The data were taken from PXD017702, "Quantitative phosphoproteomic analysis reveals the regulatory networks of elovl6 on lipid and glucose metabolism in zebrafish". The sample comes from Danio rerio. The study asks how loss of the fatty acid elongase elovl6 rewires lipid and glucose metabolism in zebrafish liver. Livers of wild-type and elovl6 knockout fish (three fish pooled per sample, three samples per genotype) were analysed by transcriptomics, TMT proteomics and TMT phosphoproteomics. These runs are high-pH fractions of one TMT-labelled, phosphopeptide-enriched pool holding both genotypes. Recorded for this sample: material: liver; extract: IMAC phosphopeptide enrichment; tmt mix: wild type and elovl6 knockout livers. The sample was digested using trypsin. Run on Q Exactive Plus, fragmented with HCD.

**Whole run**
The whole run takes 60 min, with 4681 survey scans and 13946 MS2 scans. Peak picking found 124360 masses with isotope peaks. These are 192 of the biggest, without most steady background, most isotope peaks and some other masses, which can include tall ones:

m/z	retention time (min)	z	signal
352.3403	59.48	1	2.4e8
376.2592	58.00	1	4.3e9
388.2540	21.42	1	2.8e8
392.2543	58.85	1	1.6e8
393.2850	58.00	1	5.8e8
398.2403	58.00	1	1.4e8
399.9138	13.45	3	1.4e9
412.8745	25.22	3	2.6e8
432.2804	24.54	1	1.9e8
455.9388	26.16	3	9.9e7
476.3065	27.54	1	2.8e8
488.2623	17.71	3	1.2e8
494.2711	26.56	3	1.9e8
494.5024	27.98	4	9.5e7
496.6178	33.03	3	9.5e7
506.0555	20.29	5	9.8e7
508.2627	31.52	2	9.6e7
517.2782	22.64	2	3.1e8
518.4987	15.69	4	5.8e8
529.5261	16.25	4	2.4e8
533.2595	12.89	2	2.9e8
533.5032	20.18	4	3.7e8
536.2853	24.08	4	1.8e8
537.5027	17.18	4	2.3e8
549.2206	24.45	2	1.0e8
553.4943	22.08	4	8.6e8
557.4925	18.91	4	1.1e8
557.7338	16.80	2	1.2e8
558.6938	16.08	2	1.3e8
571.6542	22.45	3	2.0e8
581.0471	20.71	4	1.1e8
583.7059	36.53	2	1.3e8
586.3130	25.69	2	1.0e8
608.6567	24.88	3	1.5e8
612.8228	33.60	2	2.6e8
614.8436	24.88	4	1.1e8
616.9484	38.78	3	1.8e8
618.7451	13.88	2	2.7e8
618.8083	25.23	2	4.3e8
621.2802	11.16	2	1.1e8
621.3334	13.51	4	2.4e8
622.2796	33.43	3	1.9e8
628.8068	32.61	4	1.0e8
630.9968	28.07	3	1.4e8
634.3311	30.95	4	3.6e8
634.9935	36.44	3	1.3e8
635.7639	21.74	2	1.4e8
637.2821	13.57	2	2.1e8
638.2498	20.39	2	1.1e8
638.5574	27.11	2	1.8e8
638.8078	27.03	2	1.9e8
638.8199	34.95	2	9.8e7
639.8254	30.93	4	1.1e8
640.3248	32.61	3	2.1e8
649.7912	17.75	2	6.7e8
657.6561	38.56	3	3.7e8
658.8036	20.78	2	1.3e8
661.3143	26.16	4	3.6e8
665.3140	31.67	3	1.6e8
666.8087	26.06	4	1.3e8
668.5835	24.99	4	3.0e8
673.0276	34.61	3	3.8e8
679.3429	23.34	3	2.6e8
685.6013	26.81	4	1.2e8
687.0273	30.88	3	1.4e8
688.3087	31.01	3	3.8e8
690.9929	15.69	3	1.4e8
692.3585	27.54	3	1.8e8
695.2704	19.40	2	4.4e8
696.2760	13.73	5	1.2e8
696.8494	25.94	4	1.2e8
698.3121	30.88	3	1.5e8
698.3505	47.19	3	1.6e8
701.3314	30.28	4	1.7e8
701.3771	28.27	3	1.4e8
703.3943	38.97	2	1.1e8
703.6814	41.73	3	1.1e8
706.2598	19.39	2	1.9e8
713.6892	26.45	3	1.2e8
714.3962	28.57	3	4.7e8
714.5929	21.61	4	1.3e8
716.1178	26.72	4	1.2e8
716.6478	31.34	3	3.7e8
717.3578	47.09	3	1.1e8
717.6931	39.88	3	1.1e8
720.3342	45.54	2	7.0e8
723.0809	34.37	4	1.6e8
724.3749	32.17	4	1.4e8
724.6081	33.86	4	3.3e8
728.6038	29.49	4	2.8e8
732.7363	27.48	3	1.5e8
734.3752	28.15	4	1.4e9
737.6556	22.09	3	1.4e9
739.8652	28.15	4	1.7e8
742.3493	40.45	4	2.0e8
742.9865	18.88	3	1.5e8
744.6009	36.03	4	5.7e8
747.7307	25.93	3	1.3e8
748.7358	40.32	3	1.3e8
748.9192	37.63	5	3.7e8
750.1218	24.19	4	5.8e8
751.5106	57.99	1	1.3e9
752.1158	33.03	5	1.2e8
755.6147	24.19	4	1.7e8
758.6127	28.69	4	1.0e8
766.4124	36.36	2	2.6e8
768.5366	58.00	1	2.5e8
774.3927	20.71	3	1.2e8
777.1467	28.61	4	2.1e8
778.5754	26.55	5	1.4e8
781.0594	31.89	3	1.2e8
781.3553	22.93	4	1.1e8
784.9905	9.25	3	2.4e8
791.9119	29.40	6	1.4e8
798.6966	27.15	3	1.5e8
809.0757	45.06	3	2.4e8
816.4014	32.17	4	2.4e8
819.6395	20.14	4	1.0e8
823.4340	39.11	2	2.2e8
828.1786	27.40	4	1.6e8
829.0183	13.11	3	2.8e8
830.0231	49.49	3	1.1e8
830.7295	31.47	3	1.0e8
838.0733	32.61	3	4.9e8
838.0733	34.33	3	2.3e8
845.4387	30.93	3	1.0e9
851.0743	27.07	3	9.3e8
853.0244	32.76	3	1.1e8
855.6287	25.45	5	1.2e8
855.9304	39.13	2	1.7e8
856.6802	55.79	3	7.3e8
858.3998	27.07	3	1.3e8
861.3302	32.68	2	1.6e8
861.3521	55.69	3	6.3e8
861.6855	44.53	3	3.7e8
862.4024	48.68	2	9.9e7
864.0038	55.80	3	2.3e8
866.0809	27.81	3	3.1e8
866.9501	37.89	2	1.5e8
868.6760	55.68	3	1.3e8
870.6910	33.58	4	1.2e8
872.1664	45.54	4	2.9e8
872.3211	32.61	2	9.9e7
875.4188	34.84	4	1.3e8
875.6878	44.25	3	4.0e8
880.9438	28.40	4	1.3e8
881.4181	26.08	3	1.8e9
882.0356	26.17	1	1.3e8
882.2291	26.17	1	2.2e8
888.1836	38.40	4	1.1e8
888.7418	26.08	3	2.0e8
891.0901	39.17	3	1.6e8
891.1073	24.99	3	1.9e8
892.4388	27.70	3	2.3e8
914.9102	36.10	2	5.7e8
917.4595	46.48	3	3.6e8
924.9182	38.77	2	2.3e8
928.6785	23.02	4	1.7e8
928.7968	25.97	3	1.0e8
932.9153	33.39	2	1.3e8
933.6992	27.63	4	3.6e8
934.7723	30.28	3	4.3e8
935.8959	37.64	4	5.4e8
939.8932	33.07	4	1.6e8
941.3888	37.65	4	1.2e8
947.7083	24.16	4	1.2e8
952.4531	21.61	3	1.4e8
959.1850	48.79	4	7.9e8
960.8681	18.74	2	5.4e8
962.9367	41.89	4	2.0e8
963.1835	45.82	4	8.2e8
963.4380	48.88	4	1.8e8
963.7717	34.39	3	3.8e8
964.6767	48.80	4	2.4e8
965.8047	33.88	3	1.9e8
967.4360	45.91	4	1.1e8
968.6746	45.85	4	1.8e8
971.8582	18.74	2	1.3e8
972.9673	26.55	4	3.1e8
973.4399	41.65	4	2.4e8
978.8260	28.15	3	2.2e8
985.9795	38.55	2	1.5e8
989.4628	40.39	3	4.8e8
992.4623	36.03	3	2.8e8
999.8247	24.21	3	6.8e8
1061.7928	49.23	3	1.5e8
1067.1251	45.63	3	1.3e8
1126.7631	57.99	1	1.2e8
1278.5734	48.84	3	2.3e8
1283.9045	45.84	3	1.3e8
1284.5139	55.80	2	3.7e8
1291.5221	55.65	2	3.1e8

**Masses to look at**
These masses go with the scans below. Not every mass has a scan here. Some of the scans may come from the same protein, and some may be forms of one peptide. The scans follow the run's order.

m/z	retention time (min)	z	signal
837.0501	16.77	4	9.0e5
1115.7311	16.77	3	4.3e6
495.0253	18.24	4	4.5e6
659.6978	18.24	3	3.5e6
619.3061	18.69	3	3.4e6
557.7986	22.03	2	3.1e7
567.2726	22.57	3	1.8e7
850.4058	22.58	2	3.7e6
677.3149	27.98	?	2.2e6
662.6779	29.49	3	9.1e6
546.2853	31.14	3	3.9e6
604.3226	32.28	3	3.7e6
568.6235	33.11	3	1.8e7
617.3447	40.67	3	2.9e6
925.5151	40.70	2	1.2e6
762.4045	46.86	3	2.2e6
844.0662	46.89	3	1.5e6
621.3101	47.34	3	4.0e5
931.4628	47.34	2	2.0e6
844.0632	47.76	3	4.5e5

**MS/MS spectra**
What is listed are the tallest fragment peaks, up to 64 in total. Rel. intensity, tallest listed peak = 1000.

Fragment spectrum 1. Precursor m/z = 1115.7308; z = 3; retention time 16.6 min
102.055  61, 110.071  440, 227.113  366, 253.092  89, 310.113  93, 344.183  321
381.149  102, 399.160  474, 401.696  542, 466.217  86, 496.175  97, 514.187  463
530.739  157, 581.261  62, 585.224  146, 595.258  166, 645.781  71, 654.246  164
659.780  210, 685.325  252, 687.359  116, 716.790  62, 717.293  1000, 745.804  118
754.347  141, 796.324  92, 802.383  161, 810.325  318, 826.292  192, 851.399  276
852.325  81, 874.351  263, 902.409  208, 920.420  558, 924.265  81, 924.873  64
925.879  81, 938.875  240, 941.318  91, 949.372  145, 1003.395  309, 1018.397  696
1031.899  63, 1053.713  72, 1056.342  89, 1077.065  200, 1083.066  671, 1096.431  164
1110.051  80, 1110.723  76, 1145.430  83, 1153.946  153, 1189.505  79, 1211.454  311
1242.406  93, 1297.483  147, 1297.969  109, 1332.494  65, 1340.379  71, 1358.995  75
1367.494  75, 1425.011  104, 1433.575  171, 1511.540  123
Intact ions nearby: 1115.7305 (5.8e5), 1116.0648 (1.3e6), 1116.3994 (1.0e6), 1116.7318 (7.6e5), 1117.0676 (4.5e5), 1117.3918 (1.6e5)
Top candidate: (+229.16)-GREDDEEEEDGEQEEGEDDGDS(+79.97)AN(+0.98)GDHA (fairly confident)
From: Heterogeneous nuclear ribonucleoproteins C1/C2 isoform X2 (Hnrpc, A0A8M9PNP7)
Assigned peaks: b10++ at 717.293, prec-H3PO4+++ at 1083.066, b5++ at 401.696, y4 at 399.160, y5 at 514.187, imm. H at 110.071, y2 at 227.113, b4++ at 344.183, b12++ at 810.325, b19++ at 1211.454, b15++ at 1003.395, b13++ at 874.351, b14++ at 938.875, b9++ at 659.780, y9-H3PO4 at 826.292, b10 at 1433.575, b8++ at 595.258, y7-H3PO4 at 654.246, b17++ at 1096.431, b5 at 802.383, b7++ at 530.739, b18++ at 1153.946, b21++ at 1297.483, y6 at 585.224, b11++ at 745.804, b4 at 687.359, b24-H3PO4++ at 1425.011, y4-H2O at 381.149, y5-H2O at 496.175, int. GDH at 310.113, y13-H3PO4 at 1242.406, y10-H3PO4 at 941.318, y11-H3PO4 at 1056.342, int. DH at 253.092, b6++ at 466.217, b18-NH3++ at 1145.430, y9 at 924.265, prec-NH3+++ at 1110.051, b8 at 1189.505, b23-H3PO4++ at 1367.494, y13 at 1340.379, b16++ at 1031.899, imm. E at 102.055

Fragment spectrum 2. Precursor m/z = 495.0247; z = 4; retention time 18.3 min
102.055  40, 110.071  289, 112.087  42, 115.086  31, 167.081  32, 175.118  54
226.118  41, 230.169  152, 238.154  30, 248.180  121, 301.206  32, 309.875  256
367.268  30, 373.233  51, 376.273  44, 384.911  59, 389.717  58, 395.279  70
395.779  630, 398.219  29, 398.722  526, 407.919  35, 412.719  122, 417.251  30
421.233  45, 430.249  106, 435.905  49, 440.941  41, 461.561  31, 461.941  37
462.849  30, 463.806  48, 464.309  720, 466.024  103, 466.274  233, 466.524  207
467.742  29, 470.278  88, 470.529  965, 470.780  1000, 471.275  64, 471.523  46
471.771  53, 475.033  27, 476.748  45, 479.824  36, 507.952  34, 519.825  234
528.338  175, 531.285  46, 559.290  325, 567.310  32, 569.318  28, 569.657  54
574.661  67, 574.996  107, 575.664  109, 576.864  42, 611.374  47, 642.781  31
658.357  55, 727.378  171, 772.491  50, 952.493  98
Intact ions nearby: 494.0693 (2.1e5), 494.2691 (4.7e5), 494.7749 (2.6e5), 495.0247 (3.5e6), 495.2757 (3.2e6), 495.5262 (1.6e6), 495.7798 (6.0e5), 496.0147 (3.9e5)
Top candidate: (+229.16)-AEEVS(+79.97)PQHGK(+229.16)K(+229.16) (confident)
From: Heterogeneous nuclear ribonucleoproteins C1/C2 isoform X2 (Hnrpc, A0A8M9PNP7)
Assigned peaks: prec-H3PO4++++ 13C at 470.780, prec-H3PO4++++ at 470.529, y4++ at 464.309, y3++ at 395.779, b3 at 559.290, imm. H at 110.071, y4+++ at 309.875, y5-NH3++ at 519.825, y5++ at 528.338, b5-H3PO4 at 727.378, tag ion at 230.169, b2 at 430.249, b7-H3PO4 at 952.493, y6+++ at 384.911, b4 at 658.357, y7-H3PO4++ at 611.374, y1 at 376.273, y6++ at 576.864, int. PQ at 226.118, imm. E at 102.055, b1 at 301.206, y2++ at 367.268

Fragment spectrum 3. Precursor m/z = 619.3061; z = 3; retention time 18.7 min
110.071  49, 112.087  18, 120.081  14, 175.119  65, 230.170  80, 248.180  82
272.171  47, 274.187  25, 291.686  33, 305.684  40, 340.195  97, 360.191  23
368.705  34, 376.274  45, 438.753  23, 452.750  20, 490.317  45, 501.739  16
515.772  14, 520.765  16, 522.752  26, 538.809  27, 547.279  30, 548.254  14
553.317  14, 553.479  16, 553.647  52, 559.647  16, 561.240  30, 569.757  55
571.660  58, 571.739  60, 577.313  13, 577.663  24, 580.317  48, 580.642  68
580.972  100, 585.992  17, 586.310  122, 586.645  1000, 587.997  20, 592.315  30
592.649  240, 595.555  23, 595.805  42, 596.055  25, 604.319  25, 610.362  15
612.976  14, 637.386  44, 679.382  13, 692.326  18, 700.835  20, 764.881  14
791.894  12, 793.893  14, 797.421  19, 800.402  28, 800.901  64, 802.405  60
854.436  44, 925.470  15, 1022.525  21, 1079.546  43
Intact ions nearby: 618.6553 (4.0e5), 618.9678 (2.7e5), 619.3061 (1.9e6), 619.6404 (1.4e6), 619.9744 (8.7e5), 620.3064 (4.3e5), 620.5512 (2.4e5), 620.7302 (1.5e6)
Top candidate: (+229.16)-RSHS(+79.97)GPAGC(+57.02)FNK(+229.16) (confident)
From: ERBB receptor feedback inhibitor 1a (errfi1a, A3KNJ9)
Assigned peaks: prec-H3PO4+++ at 586.645, b4-H3PO4++ at 340.195, tag ion at 230.170, imm. H at 110.071, y2 at 490.317, y1 at 376.274, y3 at 637.386, y5 at 854.436, y8 at 1079.546, b3++ at 305.684, b5-H3PO4++ at 368.705, y7 at 1022.525, b7-H3PO4++ at 452.750, y4 at 797.421, imm. R-NH3 at 112.087, b7++ at 501.739, y6 at 925.470, b3 at 610.362, imm. F at 120.081, b4-H3PO4 at 679.382

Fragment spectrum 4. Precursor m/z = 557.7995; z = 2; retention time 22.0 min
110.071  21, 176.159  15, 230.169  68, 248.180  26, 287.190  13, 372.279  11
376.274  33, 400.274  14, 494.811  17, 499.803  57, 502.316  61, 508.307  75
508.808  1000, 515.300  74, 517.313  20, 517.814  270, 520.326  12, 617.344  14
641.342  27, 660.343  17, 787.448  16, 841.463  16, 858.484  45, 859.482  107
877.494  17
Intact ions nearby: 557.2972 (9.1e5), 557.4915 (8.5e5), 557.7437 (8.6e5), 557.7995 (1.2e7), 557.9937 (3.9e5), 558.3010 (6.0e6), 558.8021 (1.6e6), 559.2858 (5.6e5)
Top candidate: not identified

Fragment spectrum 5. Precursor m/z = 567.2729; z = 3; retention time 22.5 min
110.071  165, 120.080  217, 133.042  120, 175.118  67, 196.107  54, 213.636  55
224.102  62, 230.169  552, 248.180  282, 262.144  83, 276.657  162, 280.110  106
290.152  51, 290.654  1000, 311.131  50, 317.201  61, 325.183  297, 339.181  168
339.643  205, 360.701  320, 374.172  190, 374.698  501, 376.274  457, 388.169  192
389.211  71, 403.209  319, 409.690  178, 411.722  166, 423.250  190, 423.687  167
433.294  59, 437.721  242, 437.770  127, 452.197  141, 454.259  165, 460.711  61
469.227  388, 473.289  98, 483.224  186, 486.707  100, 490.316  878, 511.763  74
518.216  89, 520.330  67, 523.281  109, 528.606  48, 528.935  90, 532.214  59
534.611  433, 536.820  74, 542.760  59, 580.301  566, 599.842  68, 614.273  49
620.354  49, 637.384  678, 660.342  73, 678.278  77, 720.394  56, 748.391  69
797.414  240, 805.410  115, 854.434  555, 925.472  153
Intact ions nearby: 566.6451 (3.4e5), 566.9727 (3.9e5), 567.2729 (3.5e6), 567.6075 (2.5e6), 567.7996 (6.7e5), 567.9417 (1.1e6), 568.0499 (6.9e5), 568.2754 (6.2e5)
Relative to scan 3, the neutral mass is about 156.10 Da lighter. The peaks in common include that scan's y1, y2, y3, y4, y5 and y6. Moved by the same mass, divided by the ion's charge: scan 3's b3 to 454.259 (b2 here), b7++ to 423.687 (b6++ here).
Top candidate: (+229.16)-SHS(+79.97)GPAGC(+57.02)FNK(+229.16) (confident)
From: ERBB receptor feedback inhibitor 1a (errfi1a, A3KNJ9)
Assigned peaks: b4-H3PO4++ at 290.654, y2 at 490.316, y3 at 637.384, b4-H3PO4 at 580.301, y5 at 854.434, tag ion at 230.169, b6-H3PO4++ at 374.698, y1 at 376.274, prec-H3PO4+++ at 534.611, b7-H3PO4++ at 403.209, y4 at 797.414, imm. F at 120.080, b4++ at 339.643, b5++ at 388.169, b8-H3PO4++ at 483.224, b5-H3PO4++ at 339.181, b6++ at 423.687, b2 at 454.259, imm. H at 110.071, y6 at 925.472, b7++ at 452.197, imm. C(cam) at 133.042, b7-H3PO4 at 805.410, b3-H3PO4 at 523.281, y2-NH3 at 473.289, b3-H3PO4++ at 262.144, b4 at 678.278, y7++ at 511.763, b6-H3PO4 at 748.391, b1 at 317.201, b8++ at 532.214, b3++ at 311.131, y3-NH3 at 620.354

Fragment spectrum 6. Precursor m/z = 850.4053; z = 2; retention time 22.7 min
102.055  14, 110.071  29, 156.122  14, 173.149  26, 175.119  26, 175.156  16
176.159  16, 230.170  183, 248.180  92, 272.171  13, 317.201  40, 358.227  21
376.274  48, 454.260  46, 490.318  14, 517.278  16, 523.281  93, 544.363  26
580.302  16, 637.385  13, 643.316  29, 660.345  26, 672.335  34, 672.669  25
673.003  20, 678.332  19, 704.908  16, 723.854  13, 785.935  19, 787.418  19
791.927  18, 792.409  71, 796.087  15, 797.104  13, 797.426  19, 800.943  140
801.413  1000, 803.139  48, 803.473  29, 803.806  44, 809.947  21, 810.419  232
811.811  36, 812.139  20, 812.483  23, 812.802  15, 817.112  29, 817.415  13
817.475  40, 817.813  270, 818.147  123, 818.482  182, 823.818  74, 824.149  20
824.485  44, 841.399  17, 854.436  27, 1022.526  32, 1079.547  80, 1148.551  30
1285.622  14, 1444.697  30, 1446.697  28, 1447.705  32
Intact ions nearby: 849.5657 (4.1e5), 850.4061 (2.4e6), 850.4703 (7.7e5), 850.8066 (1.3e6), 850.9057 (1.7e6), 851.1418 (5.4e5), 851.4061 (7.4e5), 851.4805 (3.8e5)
The same neutral mass as scan 5, in a different charge state and at about the same time. Shared peaks include scan 5's b1, b2, y1, y2, y3 and y5.
Top candidate: (+229.16)-SHS(+79.97)GPAGC(+57.02)FNK(+229.16) (confident)
From: ERBB receptor feedback inhibitor 1a (errfi1a, A3KNJ9)
Assigned peaks: prec-H3PO4++ at 801.413, tag ion at 230.170, b3-H3PO4 at 523.281, y8 at 1079.547, y1 at 376.274, b2 at 454.260, b1 at 317.201, y7 at 1022.526, y10-H3PO4++ at 643.316, imm. H at 110.071, y5 at 854.436, prec-H2O++ at 841.399, b4-H3PO4 at 580.302, y10-H3PO4 at 1285.622, y2 at 490.318, y3 at 637.385

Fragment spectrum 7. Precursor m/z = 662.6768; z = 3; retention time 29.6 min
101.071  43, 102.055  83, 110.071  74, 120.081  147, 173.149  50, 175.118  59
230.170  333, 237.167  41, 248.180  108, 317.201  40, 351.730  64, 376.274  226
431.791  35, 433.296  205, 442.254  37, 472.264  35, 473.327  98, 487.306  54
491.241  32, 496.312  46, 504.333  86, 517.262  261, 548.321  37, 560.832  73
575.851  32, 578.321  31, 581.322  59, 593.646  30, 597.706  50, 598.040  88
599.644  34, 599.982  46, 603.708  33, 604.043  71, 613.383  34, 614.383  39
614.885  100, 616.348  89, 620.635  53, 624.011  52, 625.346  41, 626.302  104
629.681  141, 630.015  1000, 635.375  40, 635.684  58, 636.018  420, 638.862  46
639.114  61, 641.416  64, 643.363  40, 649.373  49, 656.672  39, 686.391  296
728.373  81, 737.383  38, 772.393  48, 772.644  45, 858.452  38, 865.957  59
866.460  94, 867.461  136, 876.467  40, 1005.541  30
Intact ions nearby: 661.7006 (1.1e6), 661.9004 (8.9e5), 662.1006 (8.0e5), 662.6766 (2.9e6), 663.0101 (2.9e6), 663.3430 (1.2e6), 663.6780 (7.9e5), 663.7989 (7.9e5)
Top candidate: none found

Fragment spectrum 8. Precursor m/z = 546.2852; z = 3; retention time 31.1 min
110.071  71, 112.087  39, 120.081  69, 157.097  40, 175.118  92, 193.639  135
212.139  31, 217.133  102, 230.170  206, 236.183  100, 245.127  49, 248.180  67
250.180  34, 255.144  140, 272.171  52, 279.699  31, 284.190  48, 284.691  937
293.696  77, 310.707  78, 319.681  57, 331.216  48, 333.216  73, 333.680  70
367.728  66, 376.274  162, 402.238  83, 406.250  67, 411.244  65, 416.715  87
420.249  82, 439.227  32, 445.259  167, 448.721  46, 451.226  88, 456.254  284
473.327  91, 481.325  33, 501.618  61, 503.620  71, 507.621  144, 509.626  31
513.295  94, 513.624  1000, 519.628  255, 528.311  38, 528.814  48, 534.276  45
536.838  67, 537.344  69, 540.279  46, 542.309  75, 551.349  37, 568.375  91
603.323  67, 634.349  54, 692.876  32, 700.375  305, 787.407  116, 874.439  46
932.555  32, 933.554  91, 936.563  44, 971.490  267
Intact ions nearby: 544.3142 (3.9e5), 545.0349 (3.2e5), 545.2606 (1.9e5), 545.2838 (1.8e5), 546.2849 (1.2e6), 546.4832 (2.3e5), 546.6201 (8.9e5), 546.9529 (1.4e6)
Top candidate: (+229.16)-RLS(+79.97)PSSPFPSPR (confident)
From: Uncharacterized protein mtus1b isoform X1 (mtus1b, A0AC58JHW1)
Assigned peaks: prec-H3PO4+++ at 513.624, b3-H3PO4++ at 284.691, y6 at 700.375, y4 at 456.254, y9 at 971.490, tag ion at 230.170, y2-NH3 at 255.144, b1++ at 193.639, y7 at 787.407, int. PF-CO at 217.133, y1 at 175.118, b3-H3PO4 at 568.375, b5-H2O++ at 416.715, b6-H3PO4++ at 420.249, b8-H3PO4++ at 542.309, b4-H3PO4++ at 333.216, b3++ at 333.680, imm. F at 120.081, y5 at 603.323, b10-H3PO4++ at 634.349, y2 at 272.171, int. PF at 245.127, y8 at 874.439, prec-H2O+++ at 540.279, imm. R-NH3 at 112.087, b2++ at 250.180, y4-NH3 at 439.227

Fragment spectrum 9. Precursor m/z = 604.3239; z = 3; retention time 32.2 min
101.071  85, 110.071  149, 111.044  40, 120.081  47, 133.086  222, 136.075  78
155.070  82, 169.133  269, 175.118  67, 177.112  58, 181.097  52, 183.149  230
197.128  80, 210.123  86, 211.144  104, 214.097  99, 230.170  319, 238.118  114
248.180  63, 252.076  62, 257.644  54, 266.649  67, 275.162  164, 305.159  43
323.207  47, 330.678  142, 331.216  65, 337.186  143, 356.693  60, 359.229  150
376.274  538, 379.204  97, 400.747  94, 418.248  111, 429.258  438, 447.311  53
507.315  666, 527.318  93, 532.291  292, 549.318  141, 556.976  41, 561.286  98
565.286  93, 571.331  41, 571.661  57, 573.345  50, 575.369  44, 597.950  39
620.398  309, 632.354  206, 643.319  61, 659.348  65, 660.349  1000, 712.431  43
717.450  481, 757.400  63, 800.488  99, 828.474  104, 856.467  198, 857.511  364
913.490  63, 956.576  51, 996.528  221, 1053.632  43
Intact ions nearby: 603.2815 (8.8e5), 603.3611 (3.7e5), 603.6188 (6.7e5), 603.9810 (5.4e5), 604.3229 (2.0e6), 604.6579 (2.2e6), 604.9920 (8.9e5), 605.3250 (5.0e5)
Top candidate: (+229.16)-TSNQPVGT(+79.97)PLMK(+229.16) (confident)
From: Ras-related GTP-binding protein (rragca, Q502N9)
Assigned peaks: b4 at 660.349, y2 at 507.315, y1 at 376.274, y4 at 717.450, y6-H3PO4++ at 429.258, y6-H3PO4 at 857.511, tag ion at 230.170, y3 at 620.398, b3 at 532.291, int. PV-CO at 169.133, int. PL-CO at 183.149, b8-H3PO4 at 996.528, a4 at 632.354, b6 at 856.467, y4++ at 359.229, b2 at 418.248, a6 at 828.474, int. PL at 211.144, y5-H3PO4 at 800.488, y5-H3PO4++ at 400.747, y8-H3PO4++ at 527.318, imm. Q at 101.071, int. PV at 197.128, b1 at 331.216, b7 at 913.490, b5 at 757.400, b4-NH3 at 643.319, prec-H3PO4+++ at 571.661, y7-H3PO4 at 956.576, y8-H3PO4 at 1053.632

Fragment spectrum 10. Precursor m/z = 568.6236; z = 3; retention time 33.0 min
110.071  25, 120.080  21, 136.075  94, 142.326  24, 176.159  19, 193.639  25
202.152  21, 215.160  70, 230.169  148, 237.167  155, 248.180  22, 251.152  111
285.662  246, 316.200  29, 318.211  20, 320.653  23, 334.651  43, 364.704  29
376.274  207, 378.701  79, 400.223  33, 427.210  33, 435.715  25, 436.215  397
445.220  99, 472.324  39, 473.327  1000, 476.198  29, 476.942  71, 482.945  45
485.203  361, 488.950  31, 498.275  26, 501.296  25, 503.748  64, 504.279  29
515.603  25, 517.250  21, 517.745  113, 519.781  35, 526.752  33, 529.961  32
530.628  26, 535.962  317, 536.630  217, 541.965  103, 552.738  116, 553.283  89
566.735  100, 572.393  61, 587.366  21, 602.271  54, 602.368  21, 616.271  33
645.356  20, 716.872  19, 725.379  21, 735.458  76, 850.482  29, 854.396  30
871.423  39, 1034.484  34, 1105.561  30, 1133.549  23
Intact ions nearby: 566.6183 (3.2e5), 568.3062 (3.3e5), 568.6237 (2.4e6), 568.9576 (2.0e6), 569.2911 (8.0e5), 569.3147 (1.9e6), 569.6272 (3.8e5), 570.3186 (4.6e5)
Top candidate: (+229.16)-RDS(+79.97)WDYVPK(+229.16) (confident)
From: Integrin alpha-4 isoform X1 (itga4, A0AC58GHP5)
Assigned peaks: y2 at 473.327, b5-H3PO4++ at 436.215, b5++ at 485.203, prec-H3PO4+++ at 535.962, b3-H3PO4++ at 285.662, y1 at 376.274, y2++ at 237.167, tag ion at 230.169, b6-H3PO4++ at 517.745, b2++ at 251.152, b6++ at 566.735, imm. Y at 136.075, b4-H3PO4++ at 378.701, y4 at 735.458, y3 at 572.393, b3++ at 334.651, b5-H3PO4 at 871.423, b6-H3PO4 at 1034.484, b7++ at 616.271, b5-H2O++ at 476.198, y5 at 850.482, b1++ at 193.639, b2 at 501.296, b7-H3PO4 at 1133.549

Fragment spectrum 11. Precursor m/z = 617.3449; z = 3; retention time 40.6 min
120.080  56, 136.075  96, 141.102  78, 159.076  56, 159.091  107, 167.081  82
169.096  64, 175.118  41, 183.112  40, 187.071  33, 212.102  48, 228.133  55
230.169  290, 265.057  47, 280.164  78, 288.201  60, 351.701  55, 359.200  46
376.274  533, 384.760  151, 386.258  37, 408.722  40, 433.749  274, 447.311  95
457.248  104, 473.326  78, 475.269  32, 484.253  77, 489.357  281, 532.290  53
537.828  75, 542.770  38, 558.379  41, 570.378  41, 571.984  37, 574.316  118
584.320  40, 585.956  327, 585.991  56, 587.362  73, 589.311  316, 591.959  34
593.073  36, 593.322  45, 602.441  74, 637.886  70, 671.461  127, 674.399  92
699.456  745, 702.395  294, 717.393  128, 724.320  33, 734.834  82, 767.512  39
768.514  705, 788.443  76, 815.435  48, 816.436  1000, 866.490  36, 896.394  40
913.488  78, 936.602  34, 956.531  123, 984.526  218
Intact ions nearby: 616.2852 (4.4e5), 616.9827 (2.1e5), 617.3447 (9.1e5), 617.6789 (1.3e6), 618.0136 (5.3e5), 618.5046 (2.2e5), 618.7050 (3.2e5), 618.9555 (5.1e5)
Top candidate: (+229.16)-GSTGGLNPAPS(+79.97)ILK(+229.16) (confident)
From: Formin-like protein 1 (fmnl1a, A0ACD6B6X1)
Assigned peaks: b7 at 816.436, y5-H3PO4 at 768.514, y1 at 376.274, b5 at 589.311, b6 at 702.395, tag ion at 230.169, y2 at 489.357, y5++ at 433.749, b9 at 984.526, y5-H3PO4++ at 384.760, y4-H3PO4 at 671.461, a9 at 956.531, a6 at 674.399, int. PA-CO at 141.102, b8 at 913.488, a7 at 788.443, y3 at 602.441, int. PA at 169.096, int. TG at 159.076, int. LN at 228.133, b4 at 532.290, int. NP at 212.102, int. PS(+79.97) at 265.057, y5 at 866.490, y7-H3PO4 at 936.602, b3 at 475.269

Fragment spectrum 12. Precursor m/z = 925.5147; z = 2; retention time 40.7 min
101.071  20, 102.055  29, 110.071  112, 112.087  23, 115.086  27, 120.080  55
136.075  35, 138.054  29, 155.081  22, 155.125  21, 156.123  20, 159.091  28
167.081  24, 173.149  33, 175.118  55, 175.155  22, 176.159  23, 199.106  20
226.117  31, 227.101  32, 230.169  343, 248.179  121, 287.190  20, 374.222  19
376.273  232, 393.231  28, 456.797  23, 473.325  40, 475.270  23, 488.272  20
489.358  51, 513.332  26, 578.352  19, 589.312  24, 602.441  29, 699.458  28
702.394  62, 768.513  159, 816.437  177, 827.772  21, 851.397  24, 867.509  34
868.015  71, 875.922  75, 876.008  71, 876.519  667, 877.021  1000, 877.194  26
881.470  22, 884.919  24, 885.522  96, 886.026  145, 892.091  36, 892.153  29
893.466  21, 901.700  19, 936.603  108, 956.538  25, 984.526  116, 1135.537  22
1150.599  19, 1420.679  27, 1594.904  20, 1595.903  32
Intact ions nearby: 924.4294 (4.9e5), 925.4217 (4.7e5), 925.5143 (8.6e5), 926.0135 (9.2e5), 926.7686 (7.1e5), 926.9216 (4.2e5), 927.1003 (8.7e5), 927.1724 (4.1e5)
The same neutral mass as scan 11, in a different charge state and at about the same time. Shared peaks include that scan's b3, b5, b6, b7, b9, y1, y2 and y3.
Top candidate: (+229.16)-GSTGGLNPAPS(+79.97)ILK(+229.16) (confident)
From: Formin-like protein 1 (fmnl1a, A0ACD6B6X1)
Assigned peaks: prec-H3PO4++ 13C at 877.021, prec-H3PO4++ at 876.519, tag ion at 230.169, y1 at 376.273, b7 at 816.437, y5-H3PO4 at 768.513, b9 at 984.526, y7-H3PO4 at 936.603, b6 at 702.394, y2 at 489.358, y3 at 602.441, a9 at 956.538, b5 at 589.312, b3 at 475.270, b1 at 287.190, b11-H3PO4 at 1150.599, b2 at 374.222

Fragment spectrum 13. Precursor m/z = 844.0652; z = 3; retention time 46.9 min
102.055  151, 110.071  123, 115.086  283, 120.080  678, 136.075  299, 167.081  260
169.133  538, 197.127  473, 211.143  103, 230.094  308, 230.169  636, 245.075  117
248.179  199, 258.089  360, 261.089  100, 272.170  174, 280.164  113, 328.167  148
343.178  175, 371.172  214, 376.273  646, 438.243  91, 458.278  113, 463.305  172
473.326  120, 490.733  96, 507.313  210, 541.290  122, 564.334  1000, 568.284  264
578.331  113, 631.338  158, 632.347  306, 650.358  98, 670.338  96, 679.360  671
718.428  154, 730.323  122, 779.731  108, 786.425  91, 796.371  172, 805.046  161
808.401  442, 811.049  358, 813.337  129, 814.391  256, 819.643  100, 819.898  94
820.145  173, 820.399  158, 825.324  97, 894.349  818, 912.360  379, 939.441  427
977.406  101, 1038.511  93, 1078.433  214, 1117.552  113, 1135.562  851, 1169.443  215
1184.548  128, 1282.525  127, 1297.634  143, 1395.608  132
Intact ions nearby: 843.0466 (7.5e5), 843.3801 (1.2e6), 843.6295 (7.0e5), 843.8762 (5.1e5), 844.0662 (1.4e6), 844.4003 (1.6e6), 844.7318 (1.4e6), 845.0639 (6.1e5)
Top candidate: (+229.16)-QNS(+79.97)EGSPC(+57.02)ILPVMEN(+0.98)GMK(+229.16) (fairly confident)
From: ERBB receptor feedback inhibitor 1a (errfi1a, A3KNJ9)
Assigned peaks: y3 at 564.334, y8 at 1135.562, b6-H2O at 894.349, y4 at 679.360, y1 at 376.273, tag ion at 230.169, int. PV-CO at 169.133, int. PV at 197.127, y5 at 808.401, y6 at 939.441, b6 at 912.360, int. PC(+57.02) at 258.089, int. PC(+57.02)-CO at 230.094, y8++ at 568.284, b6-H3PO4 at 814.391, b8 at 1169.443, int. PC(+57.02)I at 371.172, y2 at 507.313, imm. E at 102.055, int. PVM at 328.167, b10-H3PO4 at 1297.634, b10 at 1395.608, b9-H3PO4 at 1184.548, b9 at 1282.525, b3-H3PO4 at 541.290, int. EN(+0.98) at 245.075, y8-H2O at 1117.552, int. LP at 211.143, int. ME at 261.089, b5 at 825.324, b4-H3PO4 at 670.338, y7 at 1038.511

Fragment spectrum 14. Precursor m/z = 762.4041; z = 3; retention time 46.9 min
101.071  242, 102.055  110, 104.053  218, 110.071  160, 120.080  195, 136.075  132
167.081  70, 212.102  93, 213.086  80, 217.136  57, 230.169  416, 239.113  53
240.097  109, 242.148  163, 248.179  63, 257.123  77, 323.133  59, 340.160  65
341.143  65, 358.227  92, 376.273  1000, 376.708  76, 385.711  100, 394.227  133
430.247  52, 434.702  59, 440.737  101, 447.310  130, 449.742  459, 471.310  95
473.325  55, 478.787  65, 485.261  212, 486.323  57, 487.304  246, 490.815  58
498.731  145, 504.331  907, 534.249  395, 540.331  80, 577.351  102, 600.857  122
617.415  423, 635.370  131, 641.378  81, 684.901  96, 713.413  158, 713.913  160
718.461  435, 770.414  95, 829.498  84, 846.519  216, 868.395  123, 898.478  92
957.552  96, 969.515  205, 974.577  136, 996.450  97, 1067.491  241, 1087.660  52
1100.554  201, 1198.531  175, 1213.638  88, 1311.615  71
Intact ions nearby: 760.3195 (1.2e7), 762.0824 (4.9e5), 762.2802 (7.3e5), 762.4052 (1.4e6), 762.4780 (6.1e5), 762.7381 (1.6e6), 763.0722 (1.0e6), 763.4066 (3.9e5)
Top candidate: (+229.16)-QLS(+79.97)TEQAMLQQTLQK(+229.16) (fairly confident) / (+229.16)-QLST(+79.97)EQAMLQQTLQK(+229.16) (doubtful)
From: Uncharacterized protein mtus1b isoform X1 (mtus1b, A0AC58JHW1)
Assigned peaks (first sequence): y1 at 376.273, y2 at 504.331, y4 at 718.461, y3 at 617.415, tag ion at 230.169, y2-NH3 at 487.304, imm. Q at 101.071, b7 at 1067.491, imm. M at 104.053, y5 at 846.519, b7-H3PO4 at 969.515, b8-H3PO4 at 1100.554, b8 at 1198.531, int. LQ at 242.148, y6 at 974.577, b5 at 868.395, imm. E at 102.055, b6 at 996.450, y6-NH3 at 957.552, b2 at 471.310, b5-H3PO4 at 770.414, b1 at 358.227, b6-H3PO4 at 898.478, b9-H3PO4 at 1213.638, y5-NH3 at 829.498, b4-H3PO4 at 641.378, b3-H3PO4 at 540.331, int. QQ at 257.123, b9 at 1311.615, y6-H2O++ at 478.787, y2-H2O at 486.323, y7 at 1087.660

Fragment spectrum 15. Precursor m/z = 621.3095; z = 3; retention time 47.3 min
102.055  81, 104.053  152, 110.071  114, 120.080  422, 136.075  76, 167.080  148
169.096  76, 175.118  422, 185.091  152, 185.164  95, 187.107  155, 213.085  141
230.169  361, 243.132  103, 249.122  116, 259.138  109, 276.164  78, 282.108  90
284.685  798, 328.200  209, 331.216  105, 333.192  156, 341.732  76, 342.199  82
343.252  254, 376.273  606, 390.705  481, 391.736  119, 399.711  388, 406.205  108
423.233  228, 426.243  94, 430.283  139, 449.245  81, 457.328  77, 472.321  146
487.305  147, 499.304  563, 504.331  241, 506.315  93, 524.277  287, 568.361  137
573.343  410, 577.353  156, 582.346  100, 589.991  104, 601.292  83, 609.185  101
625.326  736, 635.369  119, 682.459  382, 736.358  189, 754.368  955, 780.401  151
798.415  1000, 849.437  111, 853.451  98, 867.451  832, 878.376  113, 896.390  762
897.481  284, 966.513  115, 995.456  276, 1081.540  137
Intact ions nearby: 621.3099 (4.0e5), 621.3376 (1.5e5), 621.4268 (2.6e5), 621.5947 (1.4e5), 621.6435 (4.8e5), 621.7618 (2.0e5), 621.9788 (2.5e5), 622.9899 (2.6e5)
Top candidate: (+229.16)-TVS(+79.97)PSDVLETTFTR (confident)
From: Autophagy-related protein 13 (atg13, Q7SYE0)
Assigned peaks: b6-H3PO4 at 798.415, y6 at 754.368, y7 at 867.451, b6 at 896.390, y5 at 625.326, b3-H3PO4 at 499.304, y1 at 175.118, imm. F at 120.080, tag ion at 230.169, y4 at 524.277, b7-H3PO4 at 897.481, b7 at 995.456, y3 at 423.233, y6-H2O at 736.358, int. PS at 185.091, int. PS-H2O at 167.080, b2 at 430.283, y9 at 1081.540, int. TF at 249.122, y8 at 966.513, b6-H2O at 878.376, y7-H2O at 849.437, y2-NH3 at 259.138, y3-NH3 at 406.205, b1 at 331.216, int. LE at 243.132, int. VLE at 342.199, imm. E at 102.055, y2 at 276.164

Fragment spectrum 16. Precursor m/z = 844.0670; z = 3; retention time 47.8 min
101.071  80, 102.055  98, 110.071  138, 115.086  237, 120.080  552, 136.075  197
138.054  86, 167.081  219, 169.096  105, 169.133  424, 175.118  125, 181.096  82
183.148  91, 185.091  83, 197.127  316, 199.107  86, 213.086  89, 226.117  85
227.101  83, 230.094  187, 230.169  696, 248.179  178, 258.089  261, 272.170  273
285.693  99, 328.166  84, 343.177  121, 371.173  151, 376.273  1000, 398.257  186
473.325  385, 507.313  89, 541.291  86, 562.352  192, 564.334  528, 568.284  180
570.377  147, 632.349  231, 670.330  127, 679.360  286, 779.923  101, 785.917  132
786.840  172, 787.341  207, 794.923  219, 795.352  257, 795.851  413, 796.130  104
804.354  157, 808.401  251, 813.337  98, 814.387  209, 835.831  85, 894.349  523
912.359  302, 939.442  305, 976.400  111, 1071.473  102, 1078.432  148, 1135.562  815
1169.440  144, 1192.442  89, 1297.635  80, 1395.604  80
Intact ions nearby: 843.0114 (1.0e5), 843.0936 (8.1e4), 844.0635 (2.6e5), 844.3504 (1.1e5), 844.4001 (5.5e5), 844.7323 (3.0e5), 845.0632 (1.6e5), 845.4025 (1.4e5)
The same precursor as scan 13. Shared peaks include scan 13's y1, y2, y3, y4, y5, y6, y8 and y8++.
Top candidate: (+229.16)-QNS(+79.97)EGSPC(+57.02)ILPVMEN(+0.98)GMK(+229.16) (fairly confident)
From: ERBB receptor feedback inhibitor 1a (errfi1a, A3KNJ9)
Assigned peaks: y1 at 376.273, y8 at 1135.562, tag ion at 230.169, y3 at 564.334, b6-H2O at 894.349, y6 at 939.442, b6 at 912.359, y4 at 679.360, y5 at 808.401, b6-H3PO4 at 814.387, y8++ at 568.284, int. PC(+57.02)I at 371.173, b8 at 1169.440, b4-H3PO4 at 670.330, b8-H3PO4 at 1071.473, imm. E at 102.055, y2 at 507.313, b3-H3PO4 at 541.291, int. PVM at 328.166, b10 at 1395.604, imm. Q at 101.071, b10-H3PO4 at 1297.635

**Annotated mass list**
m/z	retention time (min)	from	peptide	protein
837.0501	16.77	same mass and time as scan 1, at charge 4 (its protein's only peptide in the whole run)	(+229.16)-GREDDEEEEDGEQEEGEDDGDS(+79.97)AN(+0.98)GDHA	Hnrpc (rests on one peptide)
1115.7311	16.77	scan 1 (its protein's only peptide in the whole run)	(+229.16)-GREDDEEEEDGEQEEGEDDGDS(+79.97)AN(+0.98)GDHA	Hnrpc (rests on one peptide)
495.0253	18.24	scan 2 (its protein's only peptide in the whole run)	(+229.16)-AEEVS(+79.97)PQHGK(+229.16)K(+229.16)	Hnrpc (rests on one peptide)
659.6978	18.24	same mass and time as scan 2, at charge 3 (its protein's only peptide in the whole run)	(+229.16)-AEEVS(+79.97)PQHGK(+229.16)K(+229.16)	Hnrpc (rests on one peptide)
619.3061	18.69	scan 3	(+229.16)-RSHS(+79.97)GPAGC(+57.02)FNK(+229.16)	errfi1a
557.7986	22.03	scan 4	unlabelled	-
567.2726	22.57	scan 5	(+229.16)-SHS(+79.97)GPAGC(+57.02)FNK(+229.16)	errfi1a
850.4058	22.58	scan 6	(+229.16)-SHS(+79.97)GPAGC(+57.02)FNK(+229.16)	errfi1a
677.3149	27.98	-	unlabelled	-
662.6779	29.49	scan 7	unlabelled	-
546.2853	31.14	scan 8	(+229.16)-RLS(+79.97)PSSPFPSPR	mtus1b
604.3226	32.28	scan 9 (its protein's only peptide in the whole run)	(+229.16)-TSNQPVGT(+79.97)PLMK(+229.16)	rragca (rests on one peptide)
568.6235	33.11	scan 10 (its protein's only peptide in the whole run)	(+229.16)-RDS(+79.97)WDYVPK(+229.16)	itga4 (rests on one peptide)
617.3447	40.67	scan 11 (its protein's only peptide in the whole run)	(+229.16)-GSTGGLNPAPS(+79.97)ILK(+229.16)	fmnl1a (rests on one peptide)
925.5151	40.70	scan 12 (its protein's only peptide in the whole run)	(+229.16)-GSTGGLNPAPS(+79.97)ILK(+229.16)	fmnl1a (rests on one peptide)
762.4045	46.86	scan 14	(+229.16)-QLS(+79.97)TEQAMLQQTLQK(+229.16) (site uncertain)	mtus1b
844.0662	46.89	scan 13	(+229.16)-QNS(+79.97)EGSPC(+57.02)ILPVMEN(+0.98)GMK(+229.16)	errfi1a
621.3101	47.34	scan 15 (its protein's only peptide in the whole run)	(+229.16)-TVS(+79.97)PSDVLETTFTR	atg13 (rests on one peptide)
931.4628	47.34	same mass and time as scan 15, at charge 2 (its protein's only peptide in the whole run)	(+229.16)-TVS(+79.97)PSDVLETTFTR	atg13 (rests on one peptide)
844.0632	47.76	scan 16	(+229.16)-QNS(+79.97)EGSPC(+57.02)ILPVMEN(+0.98)GMK(+229.16)	errfi1a

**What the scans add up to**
- Scans 1 and 2: 2 peptides of Heterogeneous nuclear ribonucleoproteins C1/C2 isoform X2 (Hnrpc, A0A8M9PNP7). These scans cover residues 252-262 and 288-315 of its 315 residues.
- Scans 3, 5, 6, 13 and 16: 3 peptides of ERBB receptor feedback inhibitor 1a (errfi1a, A3KNJ9). These scans cover residues 259-270 and 374-391 of its 447 residues.
- Scans 8 and 14: 2 peptides of Uncharacterized protein mtus1b isoform X1 (mtus1b, A0AC58JHW1). These scans cover residues 1351-1365 and 1394-1405 of its 1418 residues.